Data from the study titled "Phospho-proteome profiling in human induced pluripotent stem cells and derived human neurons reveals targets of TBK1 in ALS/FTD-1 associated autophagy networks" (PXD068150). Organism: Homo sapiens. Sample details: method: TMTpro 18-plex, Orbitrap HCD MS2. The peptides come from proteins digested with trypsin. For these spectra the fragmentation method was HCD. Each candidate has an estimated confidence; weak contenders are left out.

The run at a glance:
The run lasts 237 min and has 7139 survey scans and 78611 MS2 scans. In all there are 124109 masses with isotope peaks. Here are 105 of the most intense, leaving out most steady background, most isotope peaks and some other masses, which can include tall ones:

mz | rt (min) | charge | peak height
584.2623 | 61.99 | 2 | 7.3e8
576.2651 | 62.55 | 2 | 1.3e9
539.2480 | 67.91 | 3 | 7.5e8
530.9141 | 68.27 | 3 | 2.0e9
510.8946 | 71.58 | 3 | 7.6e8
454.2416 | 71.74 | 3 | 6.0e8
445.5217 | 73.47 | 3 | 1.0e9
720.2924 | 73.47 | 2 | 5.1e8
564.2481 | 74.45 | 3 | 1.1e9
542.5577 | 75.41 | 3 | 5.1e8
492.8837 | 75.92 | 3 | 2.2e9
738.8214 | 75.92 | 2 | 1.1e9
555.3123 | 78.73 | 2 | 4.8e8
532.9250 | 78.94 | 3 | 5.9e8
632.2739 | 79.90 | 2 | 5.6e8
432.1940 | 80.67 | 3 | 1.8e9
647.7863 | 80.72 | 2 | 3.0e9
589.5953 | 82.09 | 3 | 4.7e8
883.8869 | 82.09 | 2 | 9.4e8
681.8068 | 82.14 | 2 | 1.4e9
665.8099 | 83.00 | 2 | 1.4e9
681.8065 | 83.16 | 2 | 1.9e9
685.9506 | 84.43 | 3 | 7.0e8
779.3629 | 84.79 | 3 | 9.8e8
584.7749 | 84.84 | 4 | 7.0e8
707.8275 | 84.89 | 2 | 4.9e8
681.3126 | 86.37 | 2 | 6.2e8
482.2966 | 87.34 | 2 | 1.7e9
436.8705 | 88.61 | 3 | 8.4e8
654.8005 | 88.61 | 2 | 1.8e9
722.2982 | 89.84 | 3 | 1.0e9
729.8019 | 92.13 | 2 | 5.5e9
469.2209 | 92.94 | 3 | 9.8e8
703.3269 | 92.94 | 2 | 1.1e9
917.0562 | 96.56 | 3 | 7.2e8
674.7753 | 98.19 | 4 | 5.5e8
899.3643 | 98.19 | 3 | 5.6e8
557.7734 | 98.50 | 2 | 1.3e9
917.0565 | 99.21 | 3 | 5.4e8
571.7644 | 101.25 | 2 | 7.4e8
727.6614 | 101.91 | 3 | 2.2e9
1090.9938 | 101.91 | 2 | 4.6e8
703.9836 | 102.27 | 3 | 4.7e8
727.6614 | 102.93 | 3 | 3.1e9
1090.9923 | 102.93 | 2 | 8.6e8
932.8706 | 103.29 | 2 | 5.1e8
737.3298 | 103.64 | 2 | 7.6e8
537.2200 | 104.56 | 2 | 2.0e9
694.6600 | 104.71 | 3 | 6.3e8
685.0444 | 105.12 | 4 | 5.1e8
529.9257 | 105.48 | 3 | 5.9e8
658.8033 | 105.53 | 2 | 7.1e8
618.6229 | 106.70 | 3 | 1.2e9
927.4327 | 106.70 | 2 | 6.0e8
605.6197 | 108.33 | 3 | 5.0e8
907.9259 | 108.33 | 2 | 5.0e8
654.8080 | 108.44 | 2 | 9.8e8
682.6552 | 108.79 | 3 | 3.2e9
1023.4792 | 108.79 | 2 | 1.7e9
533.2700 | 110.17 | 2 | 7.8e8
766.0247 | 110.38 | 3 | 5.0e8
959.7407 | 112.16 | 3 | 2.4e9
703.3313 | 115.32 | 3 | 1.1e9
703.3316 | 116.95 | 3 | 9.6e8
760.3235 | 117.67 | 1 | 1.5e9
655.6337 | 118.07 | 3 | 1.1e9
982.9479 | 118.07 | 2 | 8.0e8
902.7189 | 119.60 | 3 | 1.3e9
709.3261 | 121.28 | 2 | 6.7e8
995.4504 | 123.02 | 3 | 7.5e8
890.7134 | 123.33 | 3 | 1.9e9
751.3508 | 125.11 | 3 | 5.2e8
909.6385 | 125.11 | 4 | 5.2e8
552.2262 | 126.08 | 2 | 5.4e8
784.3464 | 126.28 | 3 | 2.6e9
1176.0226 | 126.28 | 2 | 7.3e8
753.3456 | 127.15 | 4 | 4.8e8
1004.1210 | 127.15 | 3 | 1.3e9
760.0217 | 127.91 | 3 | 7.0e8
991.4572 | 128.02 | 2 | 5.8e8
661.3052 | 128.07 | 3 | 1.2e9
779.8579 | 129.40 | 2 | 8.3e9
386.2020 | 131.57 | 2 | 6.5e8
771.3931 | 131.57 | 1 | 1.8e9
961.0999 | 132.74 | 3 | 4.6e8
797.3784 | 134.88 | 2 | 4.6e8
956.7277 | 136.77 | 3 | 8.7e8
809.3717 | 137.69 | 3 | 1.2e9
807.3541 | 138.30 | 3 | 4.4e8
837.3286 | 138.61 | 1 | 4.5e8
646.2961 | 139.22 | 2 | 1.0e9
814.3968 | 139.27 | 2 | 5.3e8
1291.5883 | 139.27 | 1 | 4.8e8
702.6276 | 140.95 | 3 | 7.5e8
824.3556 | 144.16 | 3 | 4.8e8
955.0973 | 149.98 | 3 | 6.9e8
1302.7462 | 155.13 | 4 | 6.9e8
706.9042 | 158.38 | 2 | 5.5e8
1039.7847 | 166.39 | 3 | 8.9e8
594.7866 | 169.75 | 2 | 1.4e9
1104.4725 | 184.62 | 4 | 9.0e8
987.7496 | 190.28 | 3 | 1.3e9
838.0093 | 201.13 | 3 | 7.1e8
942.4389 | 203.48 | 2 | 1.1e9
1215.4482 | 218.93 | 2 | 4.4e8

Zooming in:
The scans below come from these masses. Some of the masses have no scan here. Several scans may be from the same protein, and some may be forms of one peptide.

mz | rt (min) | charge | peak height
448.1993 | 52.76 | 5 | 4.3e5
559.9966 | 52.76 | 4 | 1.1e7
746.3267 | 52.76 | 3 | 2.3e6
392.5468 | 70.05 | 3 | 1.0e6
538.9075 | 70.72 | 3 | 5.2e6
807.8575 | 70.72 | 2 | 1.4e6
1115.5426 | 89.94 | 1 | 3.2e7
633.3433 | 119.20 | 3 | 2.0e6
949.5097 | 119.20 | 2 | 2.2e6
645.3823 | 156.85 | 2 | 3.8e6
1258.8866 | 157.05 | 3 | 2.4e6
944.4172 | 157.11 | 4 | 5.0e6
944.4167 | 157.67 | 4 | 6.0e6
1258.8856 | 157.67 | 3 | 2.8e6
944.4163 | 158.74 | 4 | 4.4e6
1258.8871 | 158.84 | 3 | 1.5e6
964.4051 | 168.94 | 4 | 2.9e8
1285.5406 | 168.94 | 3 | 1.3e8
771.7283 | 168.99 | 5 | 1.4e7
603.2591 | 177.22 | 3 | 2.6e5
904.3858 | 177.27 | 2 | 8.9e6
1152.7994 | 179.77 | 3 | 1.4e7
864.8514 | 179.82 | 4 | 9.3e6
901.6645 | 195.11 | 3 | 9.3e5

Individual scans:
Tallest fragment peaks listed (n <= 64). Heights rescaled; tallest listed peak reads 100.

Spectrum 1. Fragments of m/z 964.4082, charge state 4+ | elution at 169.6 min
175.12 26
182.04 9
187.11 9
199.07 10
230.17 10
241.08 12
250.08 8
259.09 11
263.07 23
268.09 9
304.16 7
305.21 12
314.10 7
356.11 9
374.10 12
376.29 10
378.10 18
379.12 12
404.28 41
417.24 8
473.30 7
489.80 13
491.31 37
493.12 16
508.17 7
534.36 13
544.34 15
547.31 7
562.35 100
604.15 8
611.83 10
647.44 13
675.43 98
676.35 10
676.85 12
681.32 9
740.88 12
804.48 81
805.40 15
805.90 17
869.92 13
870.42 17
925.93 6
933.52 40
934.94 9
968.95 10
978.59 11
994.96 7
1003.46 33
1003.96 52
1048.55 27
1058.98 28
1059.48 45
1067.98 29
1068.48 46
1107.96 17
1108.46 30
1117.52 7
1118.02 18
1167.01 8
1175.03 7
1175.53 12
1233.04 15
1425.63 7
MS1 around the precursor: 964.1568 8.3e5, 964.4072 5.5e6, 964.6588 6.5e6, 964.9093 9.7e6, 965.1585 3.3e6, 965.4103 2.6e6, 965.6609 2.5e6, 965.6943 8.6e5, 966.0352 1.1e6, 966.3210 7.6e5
Interpreted peaks:
175.12 y1
304.16 y2
417.24 y3
978.59 y5
489.80 y5(2+)
547.31 y6(2+)
611.83 y7(2+)
676.35 y8(2+)
740.88 y9(2+)
805.40 y10(2+)
869.92 y11(2+)
404.28 b1
491.31 b2
562.35 b3
675.43 b4
804.48 b5
933.52 b6
1048.55 b7
1425.63 b10
925.93 y12-17(2+)
968.95 y13-98(2+)
473.30 b2-18
544.34 b3-18
376.29 a1
534.36 a3
647.44 a4
241.08 internal EE-18
259.09 internal EE
263.07 internal DM(ox)
378.10 internal DM(ox)D
493.12 internal DM(ox)DD
305.21 whole tag
676.85 y8(2+) isotope
805.90 y10(2+) isotope
870.42 y11(2+) isotope
Matches: {"(tmtpro)-VSALEEDM(ox)DDVES(ph)S(ph)EEEEEEDEK(tmtpro)LER": "99%"}
Protein: Pre-mRNA-splicing factor 38A (PRPF38A, Q8NAV1)

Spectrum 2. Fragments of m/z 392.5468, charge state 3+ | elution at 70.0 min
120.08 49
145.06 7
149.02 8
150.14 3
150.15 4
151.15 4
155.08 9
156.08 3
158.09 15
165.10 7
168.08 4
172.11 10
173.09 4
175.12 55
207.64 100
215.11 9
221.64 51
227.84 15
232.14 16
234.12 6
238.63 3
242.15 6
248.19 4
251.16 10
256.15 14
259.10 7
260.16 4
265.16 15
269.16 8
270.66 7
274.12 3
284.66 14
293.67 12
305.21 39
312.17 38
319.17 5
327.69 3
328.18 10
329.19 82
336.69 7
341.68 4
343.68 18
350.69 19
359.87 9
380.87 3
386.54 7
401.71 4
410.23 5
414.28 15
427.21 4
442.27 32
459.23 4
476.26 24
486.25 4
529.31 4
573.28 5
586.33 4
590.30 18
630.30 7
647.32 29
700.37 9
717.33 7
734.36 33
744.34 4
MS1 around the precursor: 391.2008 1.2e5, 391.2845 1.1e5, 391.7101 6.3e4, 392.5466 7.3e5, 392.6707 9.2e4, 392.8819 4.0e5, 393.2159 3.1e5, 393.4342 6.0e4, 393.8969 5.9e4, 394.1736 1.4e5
Interpreted peaks:
175.12 y1
232.14 y2
329.19 y3
165.10 y3(2+)
476.26 y4
238.63 y4(2+)
590.30 y5
647.32 y6
734.36 y7
442.27 b1
221.64 b1(2+)
529.31 b2
265.16 b2(2+)
586.33 b3
293.67 b3(2+)
700.37 b4
350.69 b4(2+)
158.09 y1-17
215.11 y2-17
312.17 y3-17
459.23 y4-17
573.28 y5-17
630.30 y6-17
717.33 y7-17
256.15 b2-18(2+)
284.66 b3-18(2+)
341.68 b4-18(2+)
414.28 a1
386.54 prec-18(3+)
145.06 internal SG
155.08 internal PG
259.10 internal SGN
120.08 immonium F
305.21 whole tag
Matches: {"(tmtpro)-HSGNFPGR": "99%"}
Protein: RNA-binding protein 6 (RBM6, P78332)

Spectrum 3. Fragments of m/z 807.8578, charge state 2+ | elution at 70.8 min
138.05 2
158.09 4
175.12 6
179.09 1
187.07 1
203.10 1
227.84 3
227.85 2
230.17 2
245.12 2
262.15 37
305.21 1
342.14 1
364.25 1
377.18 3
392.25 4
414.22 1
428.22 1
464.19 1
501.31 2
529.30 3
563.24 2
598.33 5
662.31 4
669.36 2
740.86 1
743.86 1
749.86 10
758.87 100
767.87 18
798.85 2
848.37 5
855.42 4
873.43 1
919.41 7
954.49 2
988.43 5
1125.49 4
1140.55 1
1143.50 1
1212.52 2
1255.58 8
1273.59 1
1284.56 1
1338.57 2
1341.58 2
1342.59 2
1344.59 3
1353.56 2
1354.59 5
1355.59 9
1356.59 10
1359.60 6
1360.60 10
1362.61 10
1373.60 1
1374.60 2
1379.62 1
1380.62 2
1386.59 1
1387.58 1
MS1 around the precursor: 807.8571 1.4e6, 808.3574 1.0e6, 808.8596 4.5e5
Interpreted peaks:
175.12 y1
262.15 y2
377.18 y3
563.24 y5
662.31 y6
848.37 y8
919.41 y9
392.25 b1
529.30 b2
1353.56 b10
158.09 y1-17
245.12 y2-17
988.43 y10-98
1125.49 y11-98
598.33 b3-98
669.36 b4-98
855.42 b6-98
428.22 b6-98(2+)
954.49 b7-98
1140.55 b9-98
1255.58 b10-98
364.25 a1
501.31 a2
758.87 prec-98(2+)
798.85 prec-18(2+)
187.07 internal GE
305.21 whole tag
Matches: {"(tmtpro)-SHS(ph)AGEVGEDSR": "99%"}
Protein: E3 ubiquitin-protein ligase HECW2 (HECW2, Q9P2P5)

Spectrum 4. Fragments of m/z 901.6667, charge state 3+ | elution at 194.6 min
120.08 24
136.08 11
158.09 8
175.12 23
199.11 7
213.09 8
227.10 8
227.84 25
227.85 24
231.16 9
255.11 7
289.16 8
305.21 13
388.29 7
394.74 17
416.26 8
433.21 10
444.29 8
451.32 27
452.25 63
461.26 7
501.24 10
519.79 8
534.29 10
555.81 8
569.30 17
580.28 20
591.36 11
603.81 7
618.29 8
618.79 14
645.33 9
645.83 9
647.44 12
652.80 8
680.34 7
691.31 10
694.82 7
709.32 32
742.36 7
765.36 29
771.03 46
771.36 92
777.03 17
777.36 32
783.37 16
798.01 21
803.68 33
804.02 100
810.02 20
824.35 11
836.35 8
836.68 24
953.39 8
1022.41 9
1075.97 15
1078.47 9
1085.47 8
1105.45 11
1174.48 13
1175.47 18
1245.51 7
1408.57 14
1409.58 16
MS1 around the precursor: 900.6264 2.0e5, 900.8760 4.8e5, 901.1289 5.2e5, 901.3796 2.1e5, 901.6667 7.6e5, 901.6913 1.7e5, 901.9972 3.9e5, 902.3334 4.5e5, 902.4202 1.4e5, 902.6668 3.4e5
Interpreted peaks:
175.12 y1
289.16 y2
433.21 y4
580.28 y5
709.32 y6
824.35 y7
953.39 y8
231.16 b1(2+)
501.24 b5(2+)
618.29 b7(2+)
158.09 y1-17
691.31 y6-18
1022.41 y9-98
591.36 b2-17
394.74 b4-98(2+)
452.25 b5-98(2+)
569.30 b7-98(2+)
652.80 b8-98(2+)
120.08 immonium F
136.08 immonium Y
305.21 whole tag
Matches: {"(tmtpro)-RFPT(ph)DYAS(ph)T(ph)S(ph)EDEFGSNR": "98%"}
Protein: Centrosomal protein of 170 kDa (CEP170, Q5SW79)

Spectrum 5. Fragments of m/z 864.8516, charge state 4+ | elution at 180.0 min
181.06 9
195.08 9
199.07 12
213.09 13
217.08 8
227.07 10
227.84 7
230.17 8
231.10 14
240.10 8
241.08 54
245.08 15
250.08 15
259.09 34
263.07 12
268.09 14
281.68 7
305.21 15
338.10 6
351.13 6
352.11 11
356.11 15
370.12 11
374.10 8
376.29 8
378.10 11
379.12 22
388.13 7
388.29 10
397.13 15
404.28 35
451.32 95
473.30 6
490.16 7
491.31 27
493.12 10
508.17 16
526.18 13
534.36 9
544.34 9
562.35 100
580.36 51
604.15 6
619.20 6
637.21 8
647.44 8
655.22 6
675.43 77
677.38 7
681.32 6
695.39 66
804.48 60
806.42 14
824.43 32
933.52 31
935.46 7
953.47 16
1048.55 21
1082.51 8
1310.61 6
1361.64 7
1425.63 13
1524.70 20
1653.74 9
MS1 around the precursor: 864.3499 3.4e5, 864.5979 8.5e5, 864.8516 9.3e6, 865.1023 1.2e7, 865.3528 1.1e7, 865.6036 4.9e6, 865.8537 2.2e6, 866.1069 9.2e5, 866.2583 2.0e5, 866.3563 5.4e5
Compared with scan 1, the neutral mass is about 398.23 Da lighter. The peaks in common include that scan's b1, b2, b3, b4, b5, b6, b7 and b10. Moved by the same mass: that scan's y5 to 580.36 (y2 here).
Interpreted peaks:
451.32 y1
580.36 y2
695.39 y3
824.43 y4
953.47 y5
1082.51 y6
404.28 b1
491.31 b2
562.35 b3
675.43 b4
804.48 b5
933.52 b6
1048.55 b7
1310.61 b9
1425.63 b10
1524.70 b11
1653.74 b12
281.68 y2-18(2+)
677.38 y3-18
806.42 y4-18
935.46 y5-18
473.30 b2-18
544.34 b3-18
1361.64 b10-64
376.29 a1
534.36 a3
647.44 a4
217.08 internal ED-28
227.07 internal ED-18
231.10 internal EE-28
241.08 internal EE-18
245.08 internal ED
259.09 internal EE
263.07 internal DM(ox)
370.12 internal EEE-18
378.10 internal DM(ox)D
388.13 internal EEE
493.12 internal DM(ox)DD
305.21 whole tag
Matches: {"(tmtpro)-VSALEEDM(ox)DDVES(ph)S(ph)EEEEEEDEK(tmtpro)": "99%"}
Protein: Pre-mRNA-splicing factor 38A (PRPF38A, Q8NAV1)

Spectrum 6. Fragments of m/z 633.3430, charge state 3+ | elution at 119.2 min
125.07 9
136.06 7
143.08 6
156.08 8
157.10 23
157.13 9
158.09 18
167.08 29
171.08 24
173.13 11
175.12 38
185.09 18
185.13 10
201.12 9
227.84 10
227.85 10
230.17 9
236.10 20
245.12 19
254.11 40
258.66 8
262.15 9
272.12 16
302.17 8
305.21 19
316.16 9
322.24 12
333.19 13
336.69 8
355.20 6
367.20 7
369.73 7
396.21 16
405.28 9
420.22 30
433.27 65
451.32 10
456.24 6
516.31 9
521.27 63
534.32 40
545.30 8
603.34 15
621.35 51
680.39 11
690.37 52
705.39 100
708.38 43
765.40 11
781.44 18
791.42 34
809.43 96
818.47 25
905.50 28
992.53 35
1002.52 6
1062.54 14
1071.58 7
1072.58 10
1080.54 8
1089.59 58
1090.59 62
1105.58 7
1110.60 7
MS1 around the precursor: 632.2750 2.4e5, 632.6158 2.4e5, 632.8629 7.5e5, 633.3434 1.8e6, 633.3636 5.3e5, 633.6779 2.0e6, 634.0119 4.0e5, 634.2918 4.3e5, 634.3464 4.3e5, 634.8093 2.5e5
Interpreted peaks:
175.12 y1
262.15 y2
333.19 y3
420.22 y4
521.27 y5
705.39 y7
818.47 y8
905.50 y9
992.53 y10
1089.59 y11
545.30 y11(2+)
433.27 b1
534.32 b2
621.35 b3
708.38 b4
809.43 b5
1080.54 b8
158.09 y1-17
245.12 y2-17
316.16 y3-17
1071.58 y11-18
516.31 b2-18
603.34 b3-18
690.37 b4-18
791.42 b5-18
1062.54 b8-18
405.28 a1
680.39 a4
781.44 a5
157.10 internal PS-28
157.13 internal LA-28
167.08 internal PS-18
173.13 internal SL-28
185.09 internal PS
185.13 internal LA
201.12 internal SL
254.11 internal PSS-18
272.12 internal PSS
456.24 internal PSSLA
305.21 whole tag
1090.59 y11 isotope
Matches: {"(tmtpro)-QTSSTPSSLALTSASR": "99%"}
Protein: Centrosomal protein of 170 kDa (CEP170, Q5SW79)

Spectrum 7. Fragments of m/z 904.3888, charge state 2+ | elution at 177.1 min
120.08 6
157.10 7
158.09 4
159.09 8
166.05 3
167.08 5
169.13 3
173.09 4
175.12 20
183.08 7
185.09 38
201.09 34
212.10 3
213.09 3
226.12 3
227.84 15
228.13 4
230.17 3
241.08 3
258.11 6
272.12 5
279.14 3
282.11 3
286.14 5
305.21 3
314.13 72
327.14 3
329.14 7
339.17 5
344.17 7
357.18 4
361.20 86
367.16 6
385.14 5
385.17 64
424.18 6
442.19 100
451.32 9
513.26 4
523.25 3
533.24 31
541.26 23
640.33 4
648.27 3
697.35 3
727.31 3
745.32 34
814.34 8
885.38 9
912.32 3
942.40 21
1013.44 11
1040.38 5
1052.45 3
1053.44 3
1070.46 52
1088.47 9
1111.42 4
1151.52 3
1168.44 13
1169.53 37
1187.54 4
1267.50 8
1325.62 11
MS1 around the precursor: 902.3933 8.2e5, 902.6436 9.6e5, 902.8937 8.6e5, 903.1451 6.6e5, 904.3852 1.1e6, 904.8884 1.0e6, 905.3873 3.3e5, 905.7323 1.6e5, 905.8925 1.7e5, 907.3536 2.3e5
Interpreted peaks:
175.12 y1
361.20 y2
533.24 y4
648.27 y5
745.32 y6
912.32 y7
1040.38 y9
1111.42 y10
1168.44 y11
1267.50 y12
185.09 b2
314.13 b3
385.17 b4
442.19 b5
541.26 b6
640.33 b7
697.35 b8
158.09 y1-17
344.17 y2-17
727.31 y6-18
814.34 y7-98
885.38 y8-98
942.40 y9-98
1013.44 y10-98
1070.46 y11-98
1169.53 y12-98
1325.62 y14-98
167.08 b2-18
367.16 b4-18
424.18 b5-18
523.25 b6-18
157.10 a2
286.14 a3
357.18 a4
513.26 a6
173.09 internal AE-28
183.08 internal AE-18
201.09 internal AE
213.09 internal PD
228.13 internal AGV
258.11 internal EAG
272.12 internal AEA
329.14 internal AEAG
385.14 internal PDGD
159.09 immonium W
Matches: {"(ac)-AAEAGVVGAGAS(ph)PDGDWR": "99%"}
Protein: Isoform 2 of Histone-binding protein RBBP7 (RBBP7, Q16576-2)

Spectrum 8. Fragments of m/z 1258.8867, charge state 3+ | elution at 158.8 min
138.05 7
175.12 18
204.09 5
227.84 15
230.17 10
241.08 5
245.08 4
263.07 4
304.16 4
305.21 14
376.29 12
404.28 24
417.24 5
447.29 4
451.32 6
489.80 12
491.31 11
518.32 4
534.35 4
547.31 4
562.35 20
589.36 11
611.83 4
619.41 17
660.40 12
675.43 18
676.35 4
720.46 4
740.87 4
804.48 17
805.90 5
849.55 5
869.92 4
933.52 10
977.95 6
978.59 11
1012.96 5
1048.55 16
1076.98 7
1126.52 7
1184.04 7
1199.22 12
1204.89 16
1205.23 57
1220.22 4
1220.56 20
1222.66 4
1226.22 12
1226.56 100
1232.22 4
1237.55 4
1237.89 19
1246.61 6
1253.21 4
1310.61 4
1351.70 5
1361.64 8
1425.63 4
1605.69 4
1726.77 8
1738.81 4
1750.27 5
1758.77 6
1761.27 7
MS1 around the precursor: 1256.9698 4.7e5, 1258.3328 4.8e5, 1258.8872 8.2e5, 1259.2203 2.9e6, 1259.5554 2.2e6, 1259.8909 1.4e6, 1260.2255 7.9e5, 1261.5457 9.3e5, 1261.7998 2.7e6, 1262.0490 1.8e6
Compared with scan 1, the neutral mass is about 79.97 Da lighter. The peaks in common include scan 1's y3, y5, y5(2+), y6(2+), y7(2+), y8(2+), y9(2+) and y11(2+).
Interpreted peaks:
175.12 y1
304.16 y2
417.24 y3
849.55 y4
978.59 y5
489.80 y5(2+)
547.31 y6(2+)
1222.66 y7
611.83 y7(2+)
1351.70 y8
676.35 y8(2+)
740.87 y9(2+)
869.92 y11(2+)
977.95 y13(2+)
404.28 b1
491.31 b2
562.35 b3
675.43 b4
804.48 b5
933.52 b6
1048.55 b7
1310.61 b9
1425.63 b10
1076.98 y15-98(2+)
1126.52 y16-98(2+)
1184.04 y17-98(2+)
1246.61 b9-64
1361.64 b10-64
376.29 a1
534.35 a3
1226.22 prec-98(3+)
1237.55 prec-64(3+)
1253.21 prec-17(3+)
305.21 whole tag
Matches: {"(tmtpro)-VSALEEDM(ox)DDVES(ph)SEEEEEEDEK(tmtpro)LER": "85%", "(tmtpro)-VSALEEDM(ox)DDVESS(ph)EEEEEEDEK(tmtpro)LER": "10%"}
Localization is not certain.
Protein: Pre-mRNA-splicing factor 38A (PRPF38A, Q8NAV1)

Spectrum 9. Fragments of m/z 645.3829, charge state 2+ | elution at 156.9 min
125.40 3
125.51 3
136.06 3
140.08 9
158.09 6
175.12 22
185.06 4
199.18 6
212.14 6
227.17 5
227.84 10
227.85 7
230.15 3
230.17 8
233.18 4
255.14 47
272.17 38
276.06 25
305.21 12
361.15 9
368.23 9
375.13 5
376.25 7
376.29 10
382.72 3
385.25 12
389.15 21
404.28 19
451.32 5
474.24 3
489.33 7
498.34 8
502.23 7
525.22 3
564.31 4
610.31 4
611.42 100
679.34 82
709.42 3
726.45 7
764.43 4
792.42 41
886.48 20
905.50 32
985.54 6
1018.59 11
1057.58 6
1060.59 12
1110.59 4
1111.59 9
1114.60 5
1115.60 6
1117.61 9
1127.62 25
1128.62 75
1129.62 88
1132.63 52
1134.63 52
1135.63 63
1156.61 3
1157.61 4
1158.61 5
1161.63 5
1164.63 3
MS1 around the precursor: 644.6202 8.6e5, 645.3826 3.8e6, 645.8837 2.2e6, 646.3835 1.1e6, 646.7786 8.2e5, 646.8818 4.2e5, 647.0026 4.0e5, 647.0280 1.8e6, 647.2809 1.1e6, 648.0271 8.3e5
Interpreted peaks:
175.12 y1
272.17 y2
385.25 y3
498.34 y4
611.42 y5
726.45 y6
886.48 y7
404.28 b1
564.31 b2
679.34 b3
792.42 b4
905.50 b5
1018.59 b6
158.09 y1-17
255.14 y2-17
368.23 y3-17
709.42 y6-17
376.29 a1
764.43 a4
199.18 internal II-28
227.17 internal II
276.06 internal C(cam)D
389.15 internal C(cam)DI
502.23 internal C(cam)DII
305.21 whole tag
Matches: {"(tmtpro)-VC(cam)DIILPR": "99%"}
Protein: Pre-mRNA-splicing factor 38A (PRPF38A, Q8NAV1)

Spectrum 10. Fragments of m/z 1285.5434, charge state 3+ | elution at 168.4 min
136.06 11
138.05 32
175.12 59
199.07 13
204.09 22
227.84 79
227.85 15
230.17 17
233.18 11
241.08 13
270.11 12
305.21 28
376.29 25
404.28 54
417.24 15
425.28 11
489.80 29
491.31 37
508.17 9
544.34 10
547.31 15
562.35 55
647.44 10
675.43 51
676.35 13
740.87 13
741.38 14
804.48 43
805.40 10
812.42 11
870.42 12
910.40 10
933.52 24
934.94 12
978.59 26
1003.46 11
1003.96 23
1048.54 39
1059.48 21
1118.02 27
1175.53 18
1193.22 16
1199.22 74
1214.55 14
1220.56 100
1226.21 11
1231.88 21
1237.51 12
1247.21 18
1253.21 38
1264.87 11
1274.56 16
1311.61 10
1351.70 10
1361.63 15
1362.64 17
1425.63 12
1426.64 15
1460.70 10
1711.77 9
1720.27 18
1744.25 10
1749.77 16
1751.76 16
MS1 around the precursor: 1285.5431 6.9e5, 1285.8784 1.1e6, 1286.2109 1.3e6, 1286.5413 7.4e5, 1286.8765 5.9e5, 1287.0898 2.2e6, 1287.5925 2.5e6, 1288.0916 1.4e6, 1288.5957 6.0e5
Same neutral mass as scan 1, in a different charge state. The peaks in common include scan 1's y1, y3, y5, y5(2+), y6(2+), y8(2+), y9(2+) and y10(2+).
Interpreted peaks:
175.12 y1
417.24 y3
425.28 y4(2+)
978.59 y5
489.80 y5(2+)
547.31 y6(2+)
1351.70 y8
676.35 y8(2+)
740.87 y9(2+)
805.40 y10(2+)
404.28 b1
491.31 b2
562.35 b3
675.43 b4
804.48 b5
933.52 b6
1048.54 b7
1425.63 b10
544.34 b3-18
1361.63 b10-64
1460.70 b11-64
376.29 a1
647.44 a4
305.21 whole tag
741.38 y9(2+) isotope
1362.64 b10-64 isotope
1426.64 b10 isotope
Matches: {"(tmtpro)-VSALEEDM(ox)DDVES(ph)S(ph)EEEEEEDEK(tmtpro)LER": "99%"}
Protein: Pre-mRNA-splicing factor 38A (PRPF38A, Q8NAV1)

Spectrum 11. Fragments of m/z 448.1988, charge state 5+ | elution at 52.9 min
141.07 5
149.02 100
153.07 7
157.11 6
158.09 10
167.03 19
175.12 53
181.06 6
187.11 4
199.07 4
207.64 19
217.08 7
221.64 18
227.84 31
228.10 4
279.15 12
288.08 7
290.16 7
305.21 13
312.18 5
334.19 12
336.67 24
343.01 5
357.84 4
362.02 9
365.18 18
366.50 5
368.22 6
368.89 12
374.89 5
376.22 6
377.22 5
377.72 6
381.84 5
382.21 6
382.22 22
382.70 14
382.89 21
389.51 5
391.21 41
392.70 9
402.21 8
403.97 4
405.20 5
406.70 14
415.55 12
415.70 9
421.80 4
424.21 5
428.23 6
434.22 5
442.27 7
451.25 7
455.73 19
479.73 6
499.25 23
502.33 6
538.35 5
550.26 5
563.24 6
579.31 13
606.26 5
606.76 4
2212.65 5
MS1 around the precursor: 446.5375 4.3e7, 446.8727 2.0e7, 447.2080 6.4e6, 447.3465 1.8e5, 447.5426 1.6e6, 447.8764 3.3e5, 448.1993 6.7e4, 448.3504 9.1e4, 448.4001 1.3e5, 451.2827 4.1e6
Interpreted peaks:
175.12 y1
334.19 y6(2+)
391.21 y7(2+)
455.73 y8(2+)
499.25 y9(2+)
442.27 b1
221.64 b1(2+)
279.15 b2(2+)
336.67 b3(2+)
365.18 b4(2+)
415.70 b5(2+)
479.73 b6(2+)
157.11 y1-18
158.09 y1-17
451.25 y3-17
579.31 y5-17
290.16 y5-17(2+)
382.70 y7-17(2+)
406.70 b5-18(2+)
199.07 internal SE-18
217.08 internal SE
288.08 internal DDG
305.21 whole tag
Matches: {"(tmtpro)-HDDGTQS(ph)DSENAGAHRR": "80%", "(tmtpro)-HDDGT(ph)QSDSENAGAHRR": "10%", "(tmtpro)-HDDGTQSDS(ph)ENAGAHRR": "5%"}
Localization is not certain.
Protein: Centrosomal protein of 170 kDa (CEP170, Q5SW79)

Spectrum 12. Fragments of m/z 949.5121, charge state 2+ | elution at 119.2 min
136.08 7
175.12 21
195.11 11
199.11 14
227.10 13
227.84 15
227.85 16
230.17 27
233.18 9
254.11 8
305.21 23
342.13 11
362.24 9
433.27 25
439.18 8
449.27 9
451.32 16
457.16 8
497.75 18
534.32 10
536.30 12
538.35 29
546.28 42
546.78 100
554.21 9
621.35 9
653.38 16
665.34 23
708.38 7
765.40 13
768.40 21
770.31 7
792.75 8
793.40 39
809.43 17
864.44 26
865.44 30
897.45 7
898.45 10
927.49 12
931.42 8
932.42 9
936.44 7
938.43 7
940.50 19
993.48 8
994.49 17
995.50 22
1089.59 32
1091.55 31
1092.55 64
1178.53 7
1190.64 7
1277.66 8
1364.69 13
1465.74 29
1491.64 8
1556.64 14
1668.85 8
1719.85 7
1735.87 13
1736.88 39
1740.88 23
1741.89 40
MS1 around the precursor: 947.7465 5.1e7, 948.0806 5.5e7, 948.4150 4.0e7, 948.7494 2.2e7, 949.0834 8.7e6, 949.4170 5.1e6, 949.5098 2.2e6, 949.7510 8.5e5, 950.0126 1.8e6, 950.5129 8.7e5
Same neutral mass as scan 6, at another charge and at about the same time. Shared peaks include that scan's b1, b2, b3, b4, b5, y1 and y11.
Interpreted peaks:
175.12 y1
1089.59 y11
1190.64 y12
1277.66 y13
1364.69 y14
1465.74 y15
433.27 b1
534.32 b2
621.35 b3
708.38 b4
809.43 b5
940.50 prec-18(2+)
305.21 whole tag
Matches: {"(tmtpro)-QTSSTPSSLALTSASR": "90%"}
Protein: Centrosomal protein of 170 kDa (CEP170, Q5SW79)

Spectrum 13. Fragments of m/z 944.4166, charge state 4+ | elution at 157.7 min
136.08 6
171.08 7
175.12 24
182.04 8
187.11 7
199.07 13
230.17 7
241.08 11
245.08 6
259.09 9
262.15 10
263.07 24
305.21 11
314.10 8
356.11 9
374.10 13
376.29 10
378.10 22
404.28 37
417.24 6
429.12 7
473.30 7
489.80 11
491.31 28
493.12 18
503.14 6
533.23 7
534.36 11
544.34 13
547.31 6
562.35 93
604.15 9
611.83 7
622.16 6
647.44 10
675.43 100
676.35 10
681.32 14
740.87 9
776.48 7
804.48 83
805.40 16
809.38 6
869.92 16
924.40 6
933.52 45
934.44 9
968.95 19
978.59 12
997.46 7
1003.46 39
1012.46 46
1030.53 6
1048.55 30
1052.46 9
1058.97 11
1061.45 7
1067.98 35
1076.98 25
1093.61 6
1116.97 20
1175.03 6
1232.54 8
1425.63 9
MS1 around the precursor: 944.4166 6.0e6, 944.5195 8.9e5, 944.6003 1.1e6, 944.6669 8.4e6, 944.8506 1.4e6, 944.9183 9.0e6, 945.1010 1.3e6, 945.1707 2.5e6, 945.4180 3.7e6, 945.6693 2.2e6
The same neutral mass as scan 8, at another charge. A modification may sit on another residue here, which would move the fragments between the two sites. The peaks in common include that scan's y3, y5, y5(2+), y6(2+), y7(2+), y8(2+), y9(2+) and y11(2+).
Interpreted peaks:
175.12 y1
417.24 y3
978.59 y5
489.80 y5(2+)
1093.61 y6
547.31 y6(2+)
611.83 y7(2+)
676.35 y8(2+)
740.87 y9(2+)
805.40 y10(2+)
869.92 y11(2+)
934.44 y12(2+)
1061.45 y14(2+)
404.28 b1
491.31 b2
562.35 b3
675.43 b4
804.48 b5
933.52 b6
1048.55 b7
1425.63 b10
968.95 y13-98(2+)
1012.46 y14-98(2+)
1076.98 y15-98(2+)
1116.97 y15-18(2+)
473.30 b2-18
544.34 b3-18
1030.53 b7-18
376.29 a1
534.36 a3
647.44 a4
776.48 a5
241.08 internal EE-18
245.08 internal ED
259.09 internal EE
263.07 internal DM(ox)
378.10 internal DM(ox)D
493.12 internal DM(ox)DD
305.21 whole tag
Matches: {"(tmtpro)-VSALEEDM(ox)DDVESS(ph)EEEEEEDEK(tmtpro)LER": "95%"}
Protein: Pre-mRNA-splicing factor 38A (PRPF38A, Q8NAV1)

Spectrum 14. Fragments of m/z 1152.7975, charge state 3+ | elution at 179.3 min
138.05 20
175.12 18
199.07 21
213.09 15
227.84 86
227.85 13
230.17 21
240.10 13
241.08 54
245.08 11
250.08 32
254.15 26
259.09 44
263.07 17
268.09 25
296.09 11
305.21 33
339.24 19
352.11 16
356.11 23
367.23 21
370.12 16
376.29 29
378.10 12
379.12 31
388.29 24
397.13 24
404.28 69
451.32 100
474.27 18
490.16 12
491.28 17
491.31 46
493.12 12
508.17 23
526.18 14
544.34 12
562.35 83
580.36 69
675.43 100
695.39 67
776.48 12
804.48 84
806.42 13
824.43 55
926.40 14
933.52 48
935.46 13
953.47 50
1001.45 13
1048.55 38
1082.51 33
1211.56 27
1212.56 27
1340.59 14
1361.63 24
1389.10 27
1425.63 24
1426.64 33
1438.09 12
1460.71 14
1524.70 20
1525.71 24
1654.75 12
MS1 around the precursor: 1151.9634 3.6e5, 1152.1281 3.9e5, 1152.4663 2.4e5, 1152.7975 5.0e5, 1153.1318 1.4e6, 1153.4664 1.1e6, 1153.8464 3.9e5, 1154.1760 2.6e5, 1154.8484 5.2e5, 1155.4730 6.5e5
The same neutral mass as scan 5, at another charge. Shared peaks include scan 5's b10, b11, y1, y2, y3, y4, y5 and y6.
Interpreted peaks:
451.32 y1
580.36 y2
695.39 y3
824.43 y4
953.47 y5
1082.51 y6
1211.56 y7
1340.59 y8
404.28 b1
491.31 b2
562.35 b3
675.43 b4
804.48 b5
933.52 b6
1048.55 b7
1425.63 b10
1524.70 b11
806.42 y4-18
935.46 y5-18
544.34 b3-18
1361.63 b10-64
1460.71 b11-64
376.29 a1
776.48 a5
241.08 internal EE-18
245.08 internal ED
259.09 internal EE
263.07 internal DM(ox)
378.10 internal DM(ox)D
493.12 internal DM(ox)DD
305.21 whole tag
1212.56 y7 isotope
1426.64 b10 isotope
1525.71 b11 isotope
Matches: {"(tmtpro)-VSALEEDM(ox)DDVES(ph)S(ph)EEEEEEDEK(tmtpro)": "99%"}
Protein: Pre-mRNA-splicing factor 38A (PRPF38A, Q8NAV1)

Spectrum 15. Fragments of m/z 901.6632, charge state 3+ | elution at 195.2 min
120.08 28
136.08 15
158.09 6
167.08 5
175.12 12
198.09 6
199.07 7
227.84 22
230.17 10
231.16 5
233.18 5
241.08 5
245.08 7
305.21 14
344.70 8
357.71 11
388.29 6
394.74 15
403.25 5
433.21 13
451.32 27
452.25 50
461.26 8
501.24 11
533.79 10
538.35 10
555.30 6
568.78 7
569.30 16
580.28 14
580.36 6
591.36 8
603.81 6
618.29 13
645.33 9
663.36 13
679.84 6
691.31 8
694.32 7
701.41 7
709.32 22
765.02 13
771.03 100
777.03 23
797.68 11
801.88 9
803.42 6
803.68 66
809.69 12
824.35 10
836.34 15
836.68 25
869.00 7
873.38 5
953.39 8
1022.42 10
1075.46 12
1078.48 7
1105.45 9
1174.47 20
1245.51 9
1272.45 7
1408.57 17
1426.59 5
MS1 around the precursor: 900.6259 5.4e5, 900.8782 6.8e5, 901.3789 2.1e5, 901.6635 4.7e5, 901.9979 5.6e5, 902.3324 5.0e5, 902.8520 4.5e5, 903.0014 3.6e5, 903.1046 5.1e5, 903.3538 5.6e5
The same precursor as scan 4. Shared peaks include that scan's b5(2+), b7(2+), y1, y4, y5, y6, y7 and y8.
Interpreted peaks:
175.12 y1
433.21 y4
580.28 y5
709.32 y6
824.35 y7
953.39 y8
231.16 b1(2+)
501.24 b5(2+)
618.29 b7(2+)
158.09 y1-17
691.31 y6-18
1022.42 y9-98
591.36 b2-17
394.74 b4-98(2+)
452.25 b5-98(2+)
533.79 b6-98(2+)
569.30 b7-98(2+)
869.00 prec-98(3+)
120.08 immonium F
136.08 immonium Y
305.21 whole tag
Matches: {"(tmtpro)-RFPT(ph)DYAS(ph)T(ph)S(ph)EDEFGSNR": "98%"}
Protein: Centrosomal protein of 170 kDa (CEP170, Q5SW79)

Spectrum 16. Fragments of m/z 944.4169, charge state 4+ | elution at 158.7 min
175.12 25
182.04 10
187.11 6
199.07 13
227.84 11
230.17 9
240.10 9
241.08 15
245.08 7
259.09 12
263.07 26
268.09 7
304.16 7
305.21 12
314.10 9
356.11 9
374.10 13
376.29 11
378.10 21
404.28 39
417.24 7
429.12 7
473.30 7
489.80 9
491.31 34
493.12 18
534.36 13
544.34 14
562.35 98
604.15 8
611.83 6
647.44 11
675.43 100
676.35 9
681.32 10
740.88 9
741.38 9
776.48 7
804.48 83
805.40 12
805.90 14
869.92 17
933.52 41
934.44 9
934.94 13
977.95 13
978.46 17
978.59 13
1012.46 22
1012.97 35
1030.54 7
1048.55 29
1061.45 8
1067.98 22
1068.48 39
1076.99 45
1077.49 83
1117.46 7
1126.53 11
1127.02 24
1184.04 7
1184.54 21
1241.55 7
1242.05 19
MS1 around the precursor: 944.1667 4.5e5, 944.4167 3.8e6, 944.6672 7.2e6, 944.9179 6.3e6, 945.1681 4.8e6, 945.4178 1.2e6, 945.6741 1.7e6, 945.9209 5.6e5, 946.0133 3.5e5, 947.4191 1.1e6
The same neutral mass as scan 8, in a different charge state and at about the same time. Recurring here: that scan's y3, y5, y5(2+), y7(2+), y8(2+), y9(2+), y11(2+) and y13(2+).
Interpreted peaks:
175.12 y1
304.16 y2
417.24 y3
978.59 y5
489.80 y5(2+)
611.83 y7(2+)
676.35 y8(2+)
740.88 y9(2+)
805.40 y10(2+)
869.92 y11(2+)
934.44 y12(2+)
977.95 y13(2+)
1061.45 y14(2+)
404.28 b1
491.31 b2
562.35 b3
675.43 b4
804.48 b5
933.52 b6
1048.55 b7
1012.46 y14-98(2+)
1076.99 y15-98(2+)
1117.46 y15-17(2+)
1126.53 y16-98(2+)
1184.04 y17-98(2+)
1241.55 y18-98(2+)
473.30 b2-18
544.34 b3-18
1030.54 b7-18
376.29 a1
534.36 a3
647.44 a4
776.48 a5
241.08 internal EE-18
245.08 internal ED
259.09 internal EE
263.07 internal DM(ox)
378.10 internal DM(ox)D
493.12 internal DM(ox)DD
305.21 whole tag
741.38 y9(2+) isotope
805.90 y10(2+) isotope
934.94 y12(2+) isotope
978.46 y13(2+) isotope
1012.97 y14-98(2+) isotope
1077.49 y15-98(2+) isotope
1127.02 y16-98(2+) isotope
1242.05 y18-98(2+) isotope
Matches: {"(tmtpro)-VSALEEDM(ox)DDVES(ph)SEEEEEEDEK(tmtpro)LER": "85%", "(tmtpro)-VSALEEDM(ox)DDVESS(ph)EEEEEEDEK(tmtpro)LER": "10%"}
Localization is not certain.
Protein: Pre-mRNA-splicing factor 38A (PRPF38A, Q8NAV1)

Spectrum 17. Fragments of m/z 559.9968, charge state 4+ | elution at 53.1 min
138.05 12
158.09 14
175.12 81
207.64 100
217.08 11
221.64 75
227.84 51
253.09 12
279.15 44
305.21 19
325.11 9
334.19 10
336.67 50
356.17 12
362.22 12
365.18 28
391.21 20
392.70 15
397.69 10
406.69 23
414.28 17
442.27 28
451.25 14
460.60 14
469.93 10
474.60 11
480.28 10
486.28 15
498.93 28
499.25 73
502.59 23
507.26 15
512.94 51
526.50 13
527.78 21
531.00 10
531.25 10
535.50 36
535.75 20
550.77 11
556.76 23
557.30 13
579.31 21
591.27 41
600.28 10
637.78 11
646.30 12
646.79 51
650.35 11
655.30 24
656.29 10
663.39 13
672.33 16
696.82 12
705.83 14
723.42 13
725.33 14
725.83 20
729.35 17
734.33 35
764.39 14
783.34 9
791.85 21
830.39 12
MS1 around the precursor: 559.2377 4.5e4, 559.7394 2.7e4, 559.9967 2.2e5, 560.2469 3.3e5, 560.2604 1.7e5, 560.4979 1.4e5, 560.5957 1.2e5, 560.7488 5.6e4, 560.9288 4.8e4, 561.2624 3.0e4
Interpreted peaks:
175.12 y1
334.19 y6(2+)
391.21 y7(2+)
499.25 y9(2+)
556.76 y10(2+)
442.27 b1
221.64 b1(2+)
557.30 b2
279.15 b2(2+)
672.33 b3
336.67 b3(2+)
729.35 b4
365.18 b4(2+)
830.39 b5
158.09 y1-17
451.25 y3-17
579.31 y5-17
650.35 y6-17
764.39 y7-17
591.27 y11-98(2+)
655.30 y12-98(2+)
705.83 y13-98(2+)
734.33 y14-98(2+)
791.85 y15-98(2+)
356.17 b4-18(2+)
406.69 b5-18(2+)
414.28 a1
535.50 prec-98(4+)
217.08 internal SE
305.21 whole tag
535.75 prec-98(4+) isotope
Matches: {"(tmtpro)-HDDGTQS(ph)DSENAGAHRR": "85%", "(tmtpro)-HDDGT(ph)QSDSENAGAHRR": "10%"}
Localization is not certain.
Protein: Centrosomal protein of 170 kDa (CEP170, Q5SW79)

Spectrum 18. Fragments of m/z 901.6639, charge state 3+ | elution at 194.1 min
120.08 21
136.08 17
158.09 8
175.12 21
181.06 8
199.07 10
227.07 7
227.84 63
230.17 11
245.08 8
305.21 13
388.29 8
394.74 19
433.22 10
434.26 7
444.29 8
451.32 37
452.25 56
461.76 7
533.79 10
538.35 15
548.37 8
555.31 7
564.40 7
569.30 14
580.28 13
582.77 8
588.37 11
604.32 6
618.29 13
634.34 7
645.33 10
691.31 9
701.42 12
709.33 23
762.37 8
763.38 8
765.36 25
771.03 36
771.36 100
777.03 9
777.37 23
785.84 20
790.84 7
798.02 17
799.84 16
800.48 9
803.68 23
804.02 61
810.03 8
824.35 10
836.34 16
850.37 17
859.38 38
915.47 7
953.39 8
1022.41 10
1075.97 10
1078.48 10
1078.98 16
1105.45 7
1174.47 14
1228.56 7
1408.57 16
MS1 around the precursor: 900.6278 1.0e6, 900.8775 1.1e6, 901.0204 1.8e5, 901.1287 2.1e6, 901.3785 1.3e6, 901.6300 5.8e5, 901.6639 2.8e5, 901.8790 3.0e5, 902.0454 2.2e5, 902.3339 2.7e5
Same precursor as scan 15. Shared peaks include that scan's b7(2+), y1, y4, y5, y6, y7 and y8.
Interpreted peaks:
175.12 y1
433.22 y4
580.28 y5
709.33 y6
824.35 y7
953.39 y8
582.77 b6(2+)
618.29 b7(2+)
158.09 y1-17
691.31 y6-18
1022.41 y9-98
394.74 b4-98(2+)
452.25 b5-98(2+)
533.79 b6-98(2+)
569.30 b7-98(2+)
120.08 immonium F
136.08 immonium Y
305.21 whole tag
Matches: {"(tmtpro)-RFPT(ph)DYAS(ph)T(ph)S(ph)EDEFGSNR": "99%"}
Protein: Centrosomal protein of 170 kDa (CEP170, Q5SW79)

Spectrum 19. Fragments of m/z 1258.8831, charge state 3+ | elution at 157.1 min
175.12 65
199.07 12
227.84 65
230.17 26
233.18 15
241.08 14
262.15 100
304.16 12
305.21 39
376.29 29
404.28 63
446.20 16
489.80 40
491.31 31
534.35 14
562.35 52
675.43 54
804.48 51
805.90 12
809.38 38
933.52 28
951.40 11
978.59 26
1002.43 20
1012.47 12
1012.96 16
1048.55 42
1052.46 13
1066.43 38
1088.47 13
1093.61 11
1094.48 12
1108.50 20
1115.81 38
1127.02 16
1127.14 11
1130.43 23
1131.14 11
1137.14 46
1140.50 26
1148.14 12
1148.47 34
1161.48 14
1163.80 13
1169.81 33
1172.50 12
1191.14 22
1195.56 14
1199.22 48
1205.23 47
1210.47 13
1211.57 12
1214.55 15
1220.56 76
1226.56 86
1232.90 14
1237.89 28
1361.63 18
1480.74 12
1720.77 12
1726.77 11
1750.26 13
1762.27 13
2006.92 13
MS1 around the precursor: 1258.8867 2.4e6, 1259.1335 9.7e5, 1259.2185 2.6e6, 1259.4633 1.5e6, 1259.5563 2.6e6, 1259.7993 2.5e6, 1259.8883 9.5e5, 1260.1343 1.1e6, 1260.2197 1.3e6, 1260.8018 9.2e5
Interpreted peaks:
175.12 y1
304.16 y2
978.59 y5
489.80 y5(2+)
1093.61 y6
1480.74 y9
404.28 b1
491.31 b2
562.35 b3
675.43 b4
804.48 b5
933.52 b6
1048.55 b7
1012.47 y14-98(2+)
1361.63 b10-64
376.29 a1
534.35 a3
305.21 whole tag
1012.96 y14-98(2+) isotope
Matches: {"(tmtpro)-VSALEEDM(ox)DDVES(ph)SEEEEEEDEK(tmtpro)LER": "50%", "(tmtpro)-VSALEEDM(ox)DDVESS(ph)EEEEEEDEK(tmtpro)LER": "50%"}
Localization is not certain.
Protein: Pre-mRNA-splicing factor 38A (PRPF38A, Q8NAV1)

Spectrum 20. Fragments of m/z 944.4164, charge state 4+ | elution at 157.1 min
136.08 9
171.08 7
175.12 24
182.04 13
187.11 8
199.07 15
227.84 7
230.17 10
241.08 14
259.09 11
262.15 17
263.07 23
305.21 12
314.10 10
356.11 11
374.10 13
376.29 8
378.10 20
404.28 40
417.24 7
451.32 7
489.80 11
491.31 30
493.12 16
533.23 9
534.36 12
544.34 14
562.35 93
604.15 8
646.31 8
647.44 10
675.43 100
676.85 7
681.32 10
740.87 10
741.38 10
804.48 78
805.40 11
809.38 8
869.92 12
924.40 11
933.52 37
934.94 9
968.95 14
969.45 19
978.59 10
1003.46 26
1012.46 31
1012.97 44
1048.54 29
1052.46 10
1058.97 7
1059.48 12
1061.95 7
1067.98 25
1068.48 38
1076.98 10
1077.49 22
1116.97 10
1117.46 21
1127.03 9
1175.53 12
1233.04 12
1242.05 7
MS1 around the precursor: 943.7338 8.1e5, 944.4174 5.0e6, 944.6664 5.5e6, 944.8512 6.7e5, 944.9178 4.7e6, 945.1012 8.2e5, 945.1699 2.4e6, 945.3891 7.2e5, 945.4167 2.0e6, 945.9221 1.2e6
The same precursor as scan 13. Recurring here: that scan's b7, y1, y3, y5, y5(2+), y9(2+), y10(2+) and y11(2+).
Interpreted peaks:
175.12 y1
417.24 y3
978.59 y5
489.80 y5(2+)
740.87 y9(2+)
805.40 y10(2+)
869.92 y11(2+)
404.28 b1
491.31 b2
562.35 b3
675.43 b4
804.48 b5
933.52 b6
1048.54 b7
968.95 y13-98(2+)
1012.46 y14-98(2+)
1076.98 y15-98(2+)
1116.97 y15-18(2+)
1117.46 y15-17(2+)
544.34 b3-18
376.29 a1
534.36 a3
647.44 a4
241.08 internal EE-18
259.09 internal EE
263.07 internal DM(ox)
378.10 internal DM(ox)D
493.12 internal DM(ox)DD
305.21 whole tag
741.38 y9(2+) isotope
969.45 y13-98(2+) isotope
1012.97 y14-98(2+) isotope
1077.49 y15-98(2+) isotope
Matches: {"(tmtpro)-VSALEEDM(ox)DDVESS(ph)EEEEEEDEK(tmtpro)LER": "90%", "(tmtpro)-VSALEEDM(ox)DDVES(ph)SEEEEEEDEK(tmtpro)LER": "10%"}
Localization is not certain.
Protein: Pre-mRNA-splicing factor 38A (PRPF38A, Q8NAV1)

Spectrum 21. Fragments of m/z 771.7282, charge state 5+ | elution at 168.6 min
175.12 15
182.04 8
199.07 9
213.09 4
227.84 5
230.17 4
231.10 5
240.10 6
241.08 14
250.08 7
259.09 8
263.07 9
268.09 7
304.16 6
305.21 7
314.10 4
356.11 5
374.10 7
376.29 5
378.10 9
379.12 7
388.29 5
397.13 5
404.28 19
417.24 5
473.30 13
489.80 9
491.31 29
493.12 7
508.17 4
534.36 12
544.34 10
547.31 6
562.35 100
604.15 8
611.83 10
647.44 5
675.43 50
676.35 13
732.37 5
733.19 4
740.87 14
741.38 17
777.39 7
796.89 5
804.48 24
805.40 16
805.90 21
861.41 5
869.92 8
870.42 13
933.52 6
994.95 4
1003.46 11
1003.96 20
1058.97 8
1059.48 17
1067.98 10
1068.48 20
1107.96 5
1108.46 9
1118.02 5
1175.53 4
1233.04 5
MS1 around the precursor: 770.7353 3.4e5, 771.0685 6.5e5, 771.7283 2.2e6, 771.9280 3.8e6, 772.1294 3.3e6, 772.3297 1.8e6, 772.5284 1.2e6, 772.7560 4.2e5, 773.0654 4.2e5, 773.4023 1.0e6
The same neutral mass as scan 1, in a different charge state. Shared peaks include that scan's y3, y5(2+), y6(2+), y7(2+), y8(2+), y9(2+), y10(2+) and y11(2+).
Interpreted peaks:
175.12 y1
304.16 y2
417.24 y3
489.80 y5(2+)
547.31 y6(2+)
611.83 y7(2+)
676.35 y8(2+)
740.87 y9(2+)
805.40 y10(2+)
869.92 y11(2+)
404.28 b1
491.31 b2
562.35 b3
675.43 b4
804.48 b5
933.52 b6
473.30 b2-18
544.34 b3-18
376.29 a1
534.36 a3
647.44 a4
231.10 internal EE-28
241.08 internal EE-18
259.09 internal EE
263.07 internal DM(ox)
378.10 internal DM(ox)D
493.12 internal DM(ox)DD
305.21 whole tag
741.38 y9(2+) isotope
805.90 y10(2+) isotope
870.42 y11(2+) isotope
Matches: {"(tmtpro)-VSALEEDM(ox)DDVES(ph)S(ph)EEEEEEDEK(tmtpro)LER": "99%"}
Protein: Pre-mRNA-splicing factor 38A (PRPF38A, Q8NAV1)

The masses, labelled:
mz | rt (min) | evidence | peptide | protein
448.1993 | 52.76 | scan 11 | (tmtpro)-HDDGTQS(ph)DSENAGAHRR (site uncertain) | CEP170
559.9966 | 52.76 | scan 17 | (tmtpro)-HDDGTQS(ph)DSENAGAHRR (site uncertain) | CEP170
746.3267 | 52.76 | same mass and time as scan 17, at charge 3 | (tmtpro)-HDDGTQS(ph)DSENAGAHRR (site uncertain) | CEP170
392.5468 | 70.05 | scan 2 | (tmtpro)-HSGNFPGR | RBM6
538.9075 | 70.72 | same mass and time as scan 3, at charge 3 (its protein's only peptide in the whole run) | (tmtpro)-SHS(ph)AGEVGEDSR | HECW2 (rests on one peptide)
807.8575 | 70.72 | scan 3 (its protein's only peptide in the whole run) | (tmtpro)-SHS(ph)AGEVGEDSR | HECW2 (rests on one peptide)
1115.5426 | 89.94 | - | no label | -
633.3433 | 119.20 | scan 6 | (tmtpro)-QTSSTPSSLALTSASR | CEP170
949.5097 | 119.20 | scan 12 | (tmtpro)-QTSSTPSSLALTSASR | CEP170
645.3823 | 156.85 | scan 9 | (tmtpro)-VC(cam)DIILPR | PRPF38A
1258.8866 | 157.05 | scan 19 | (tmtpro)-VSALEEDM(ox)DDVES(ph)SEEEEEEDEK(tmtpro)LER (site uncertain) | PRPF38A
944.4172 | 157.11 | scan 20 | (tmtpro)-VSALEEDM(ox)DDVESS(ph)EEEEEEDEK(tmtpro)LER (site uncertain) | PRPF38A
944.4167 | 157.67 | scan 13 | (tmtpro)-VSALEEDM(ox)DDVESS(ph)EEEEEEDEK(tmtpro)LER | PRPF38A
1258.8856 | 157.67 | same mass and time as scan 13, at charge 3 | (tmtpro)-VSALEEDM(ox)DDVESS(ph)EEEEEEDEK(tmtpro)LER | PRPF38A
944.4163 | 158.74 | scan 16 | (tmtpro)-VSALEEDM(ox)DDVES(ph)SEEEEEEDEK(tmtpro)LER (site uncertain) | PRPF38A
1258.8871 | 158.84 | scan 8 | (tmtpro)-VSALEEDM(ox)DDVES(ph)SEEEEEEDEK(tmtpro)LER (site uncertain) | PRPF38A
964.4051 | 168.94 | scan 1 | (tmtpro)-VSALEEDM(ox)DDVES(ph)S(ph)EEEEEEDEK(tmtpro)LER | PRPF38A
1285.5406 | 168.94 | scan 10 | (tmtpro)-VSALEEDM(ox)DDVES(ph)S(ph)EEEEEEDEK(tmtpro)LER | PRPF38A
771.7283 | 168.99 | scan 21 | (tmtpro)-VSALEEDM(ox)DDVES(ph)S(ph)EEEEEEDEK(tmtpro)LER | PRPF38A
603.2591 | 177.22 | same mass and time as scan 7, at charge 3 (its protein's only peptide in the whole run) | (ac)-AAEAGVVGAGAS(ph)PDGDWR | RBBP7 (rests on one peptide)
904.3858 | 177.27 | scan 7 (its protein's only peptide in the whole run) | (ac)-AAEAGVVGAGAS(ph)PDGDWR | RBBP7 (rests on one peptide)
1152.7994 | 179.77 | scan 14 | (tmtpro)-VSALEEDM(ox)DDVES(ph)S(ph)EEEEEEDEK(tmtpro) | PRPF38A
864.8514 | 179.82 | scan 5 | (tmtpro)-VSALEEDM(ox)DDVES(ph)S(ph)EEEEEEDEK(tmtpro) | PRPF38A
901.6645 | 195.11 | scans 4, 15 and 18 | (tmtpro)-RFPT(ph)DYAS(ph)T(ph)S(ph)EDEFGSNR | CEP170

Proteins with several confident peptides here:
- Scans 1, 5, 8, 9, 10, 13, 14, 16, 19, 20 and 21: 3 peptides of Pre-mRNA-splicing factor 38A (PRPF38A, Q8NAV1). These scans cover residues 157-164 and 181-206 of its 312 residues.
- Scans 4, 6, 11, 12, 15, 17 and 18: 3 peptides of Centrosomal protein of 170 kDa (CEP170, Q5SW79). These scans cover residues 373-389, 859-874 and 1232-1249 of its 1584 residues.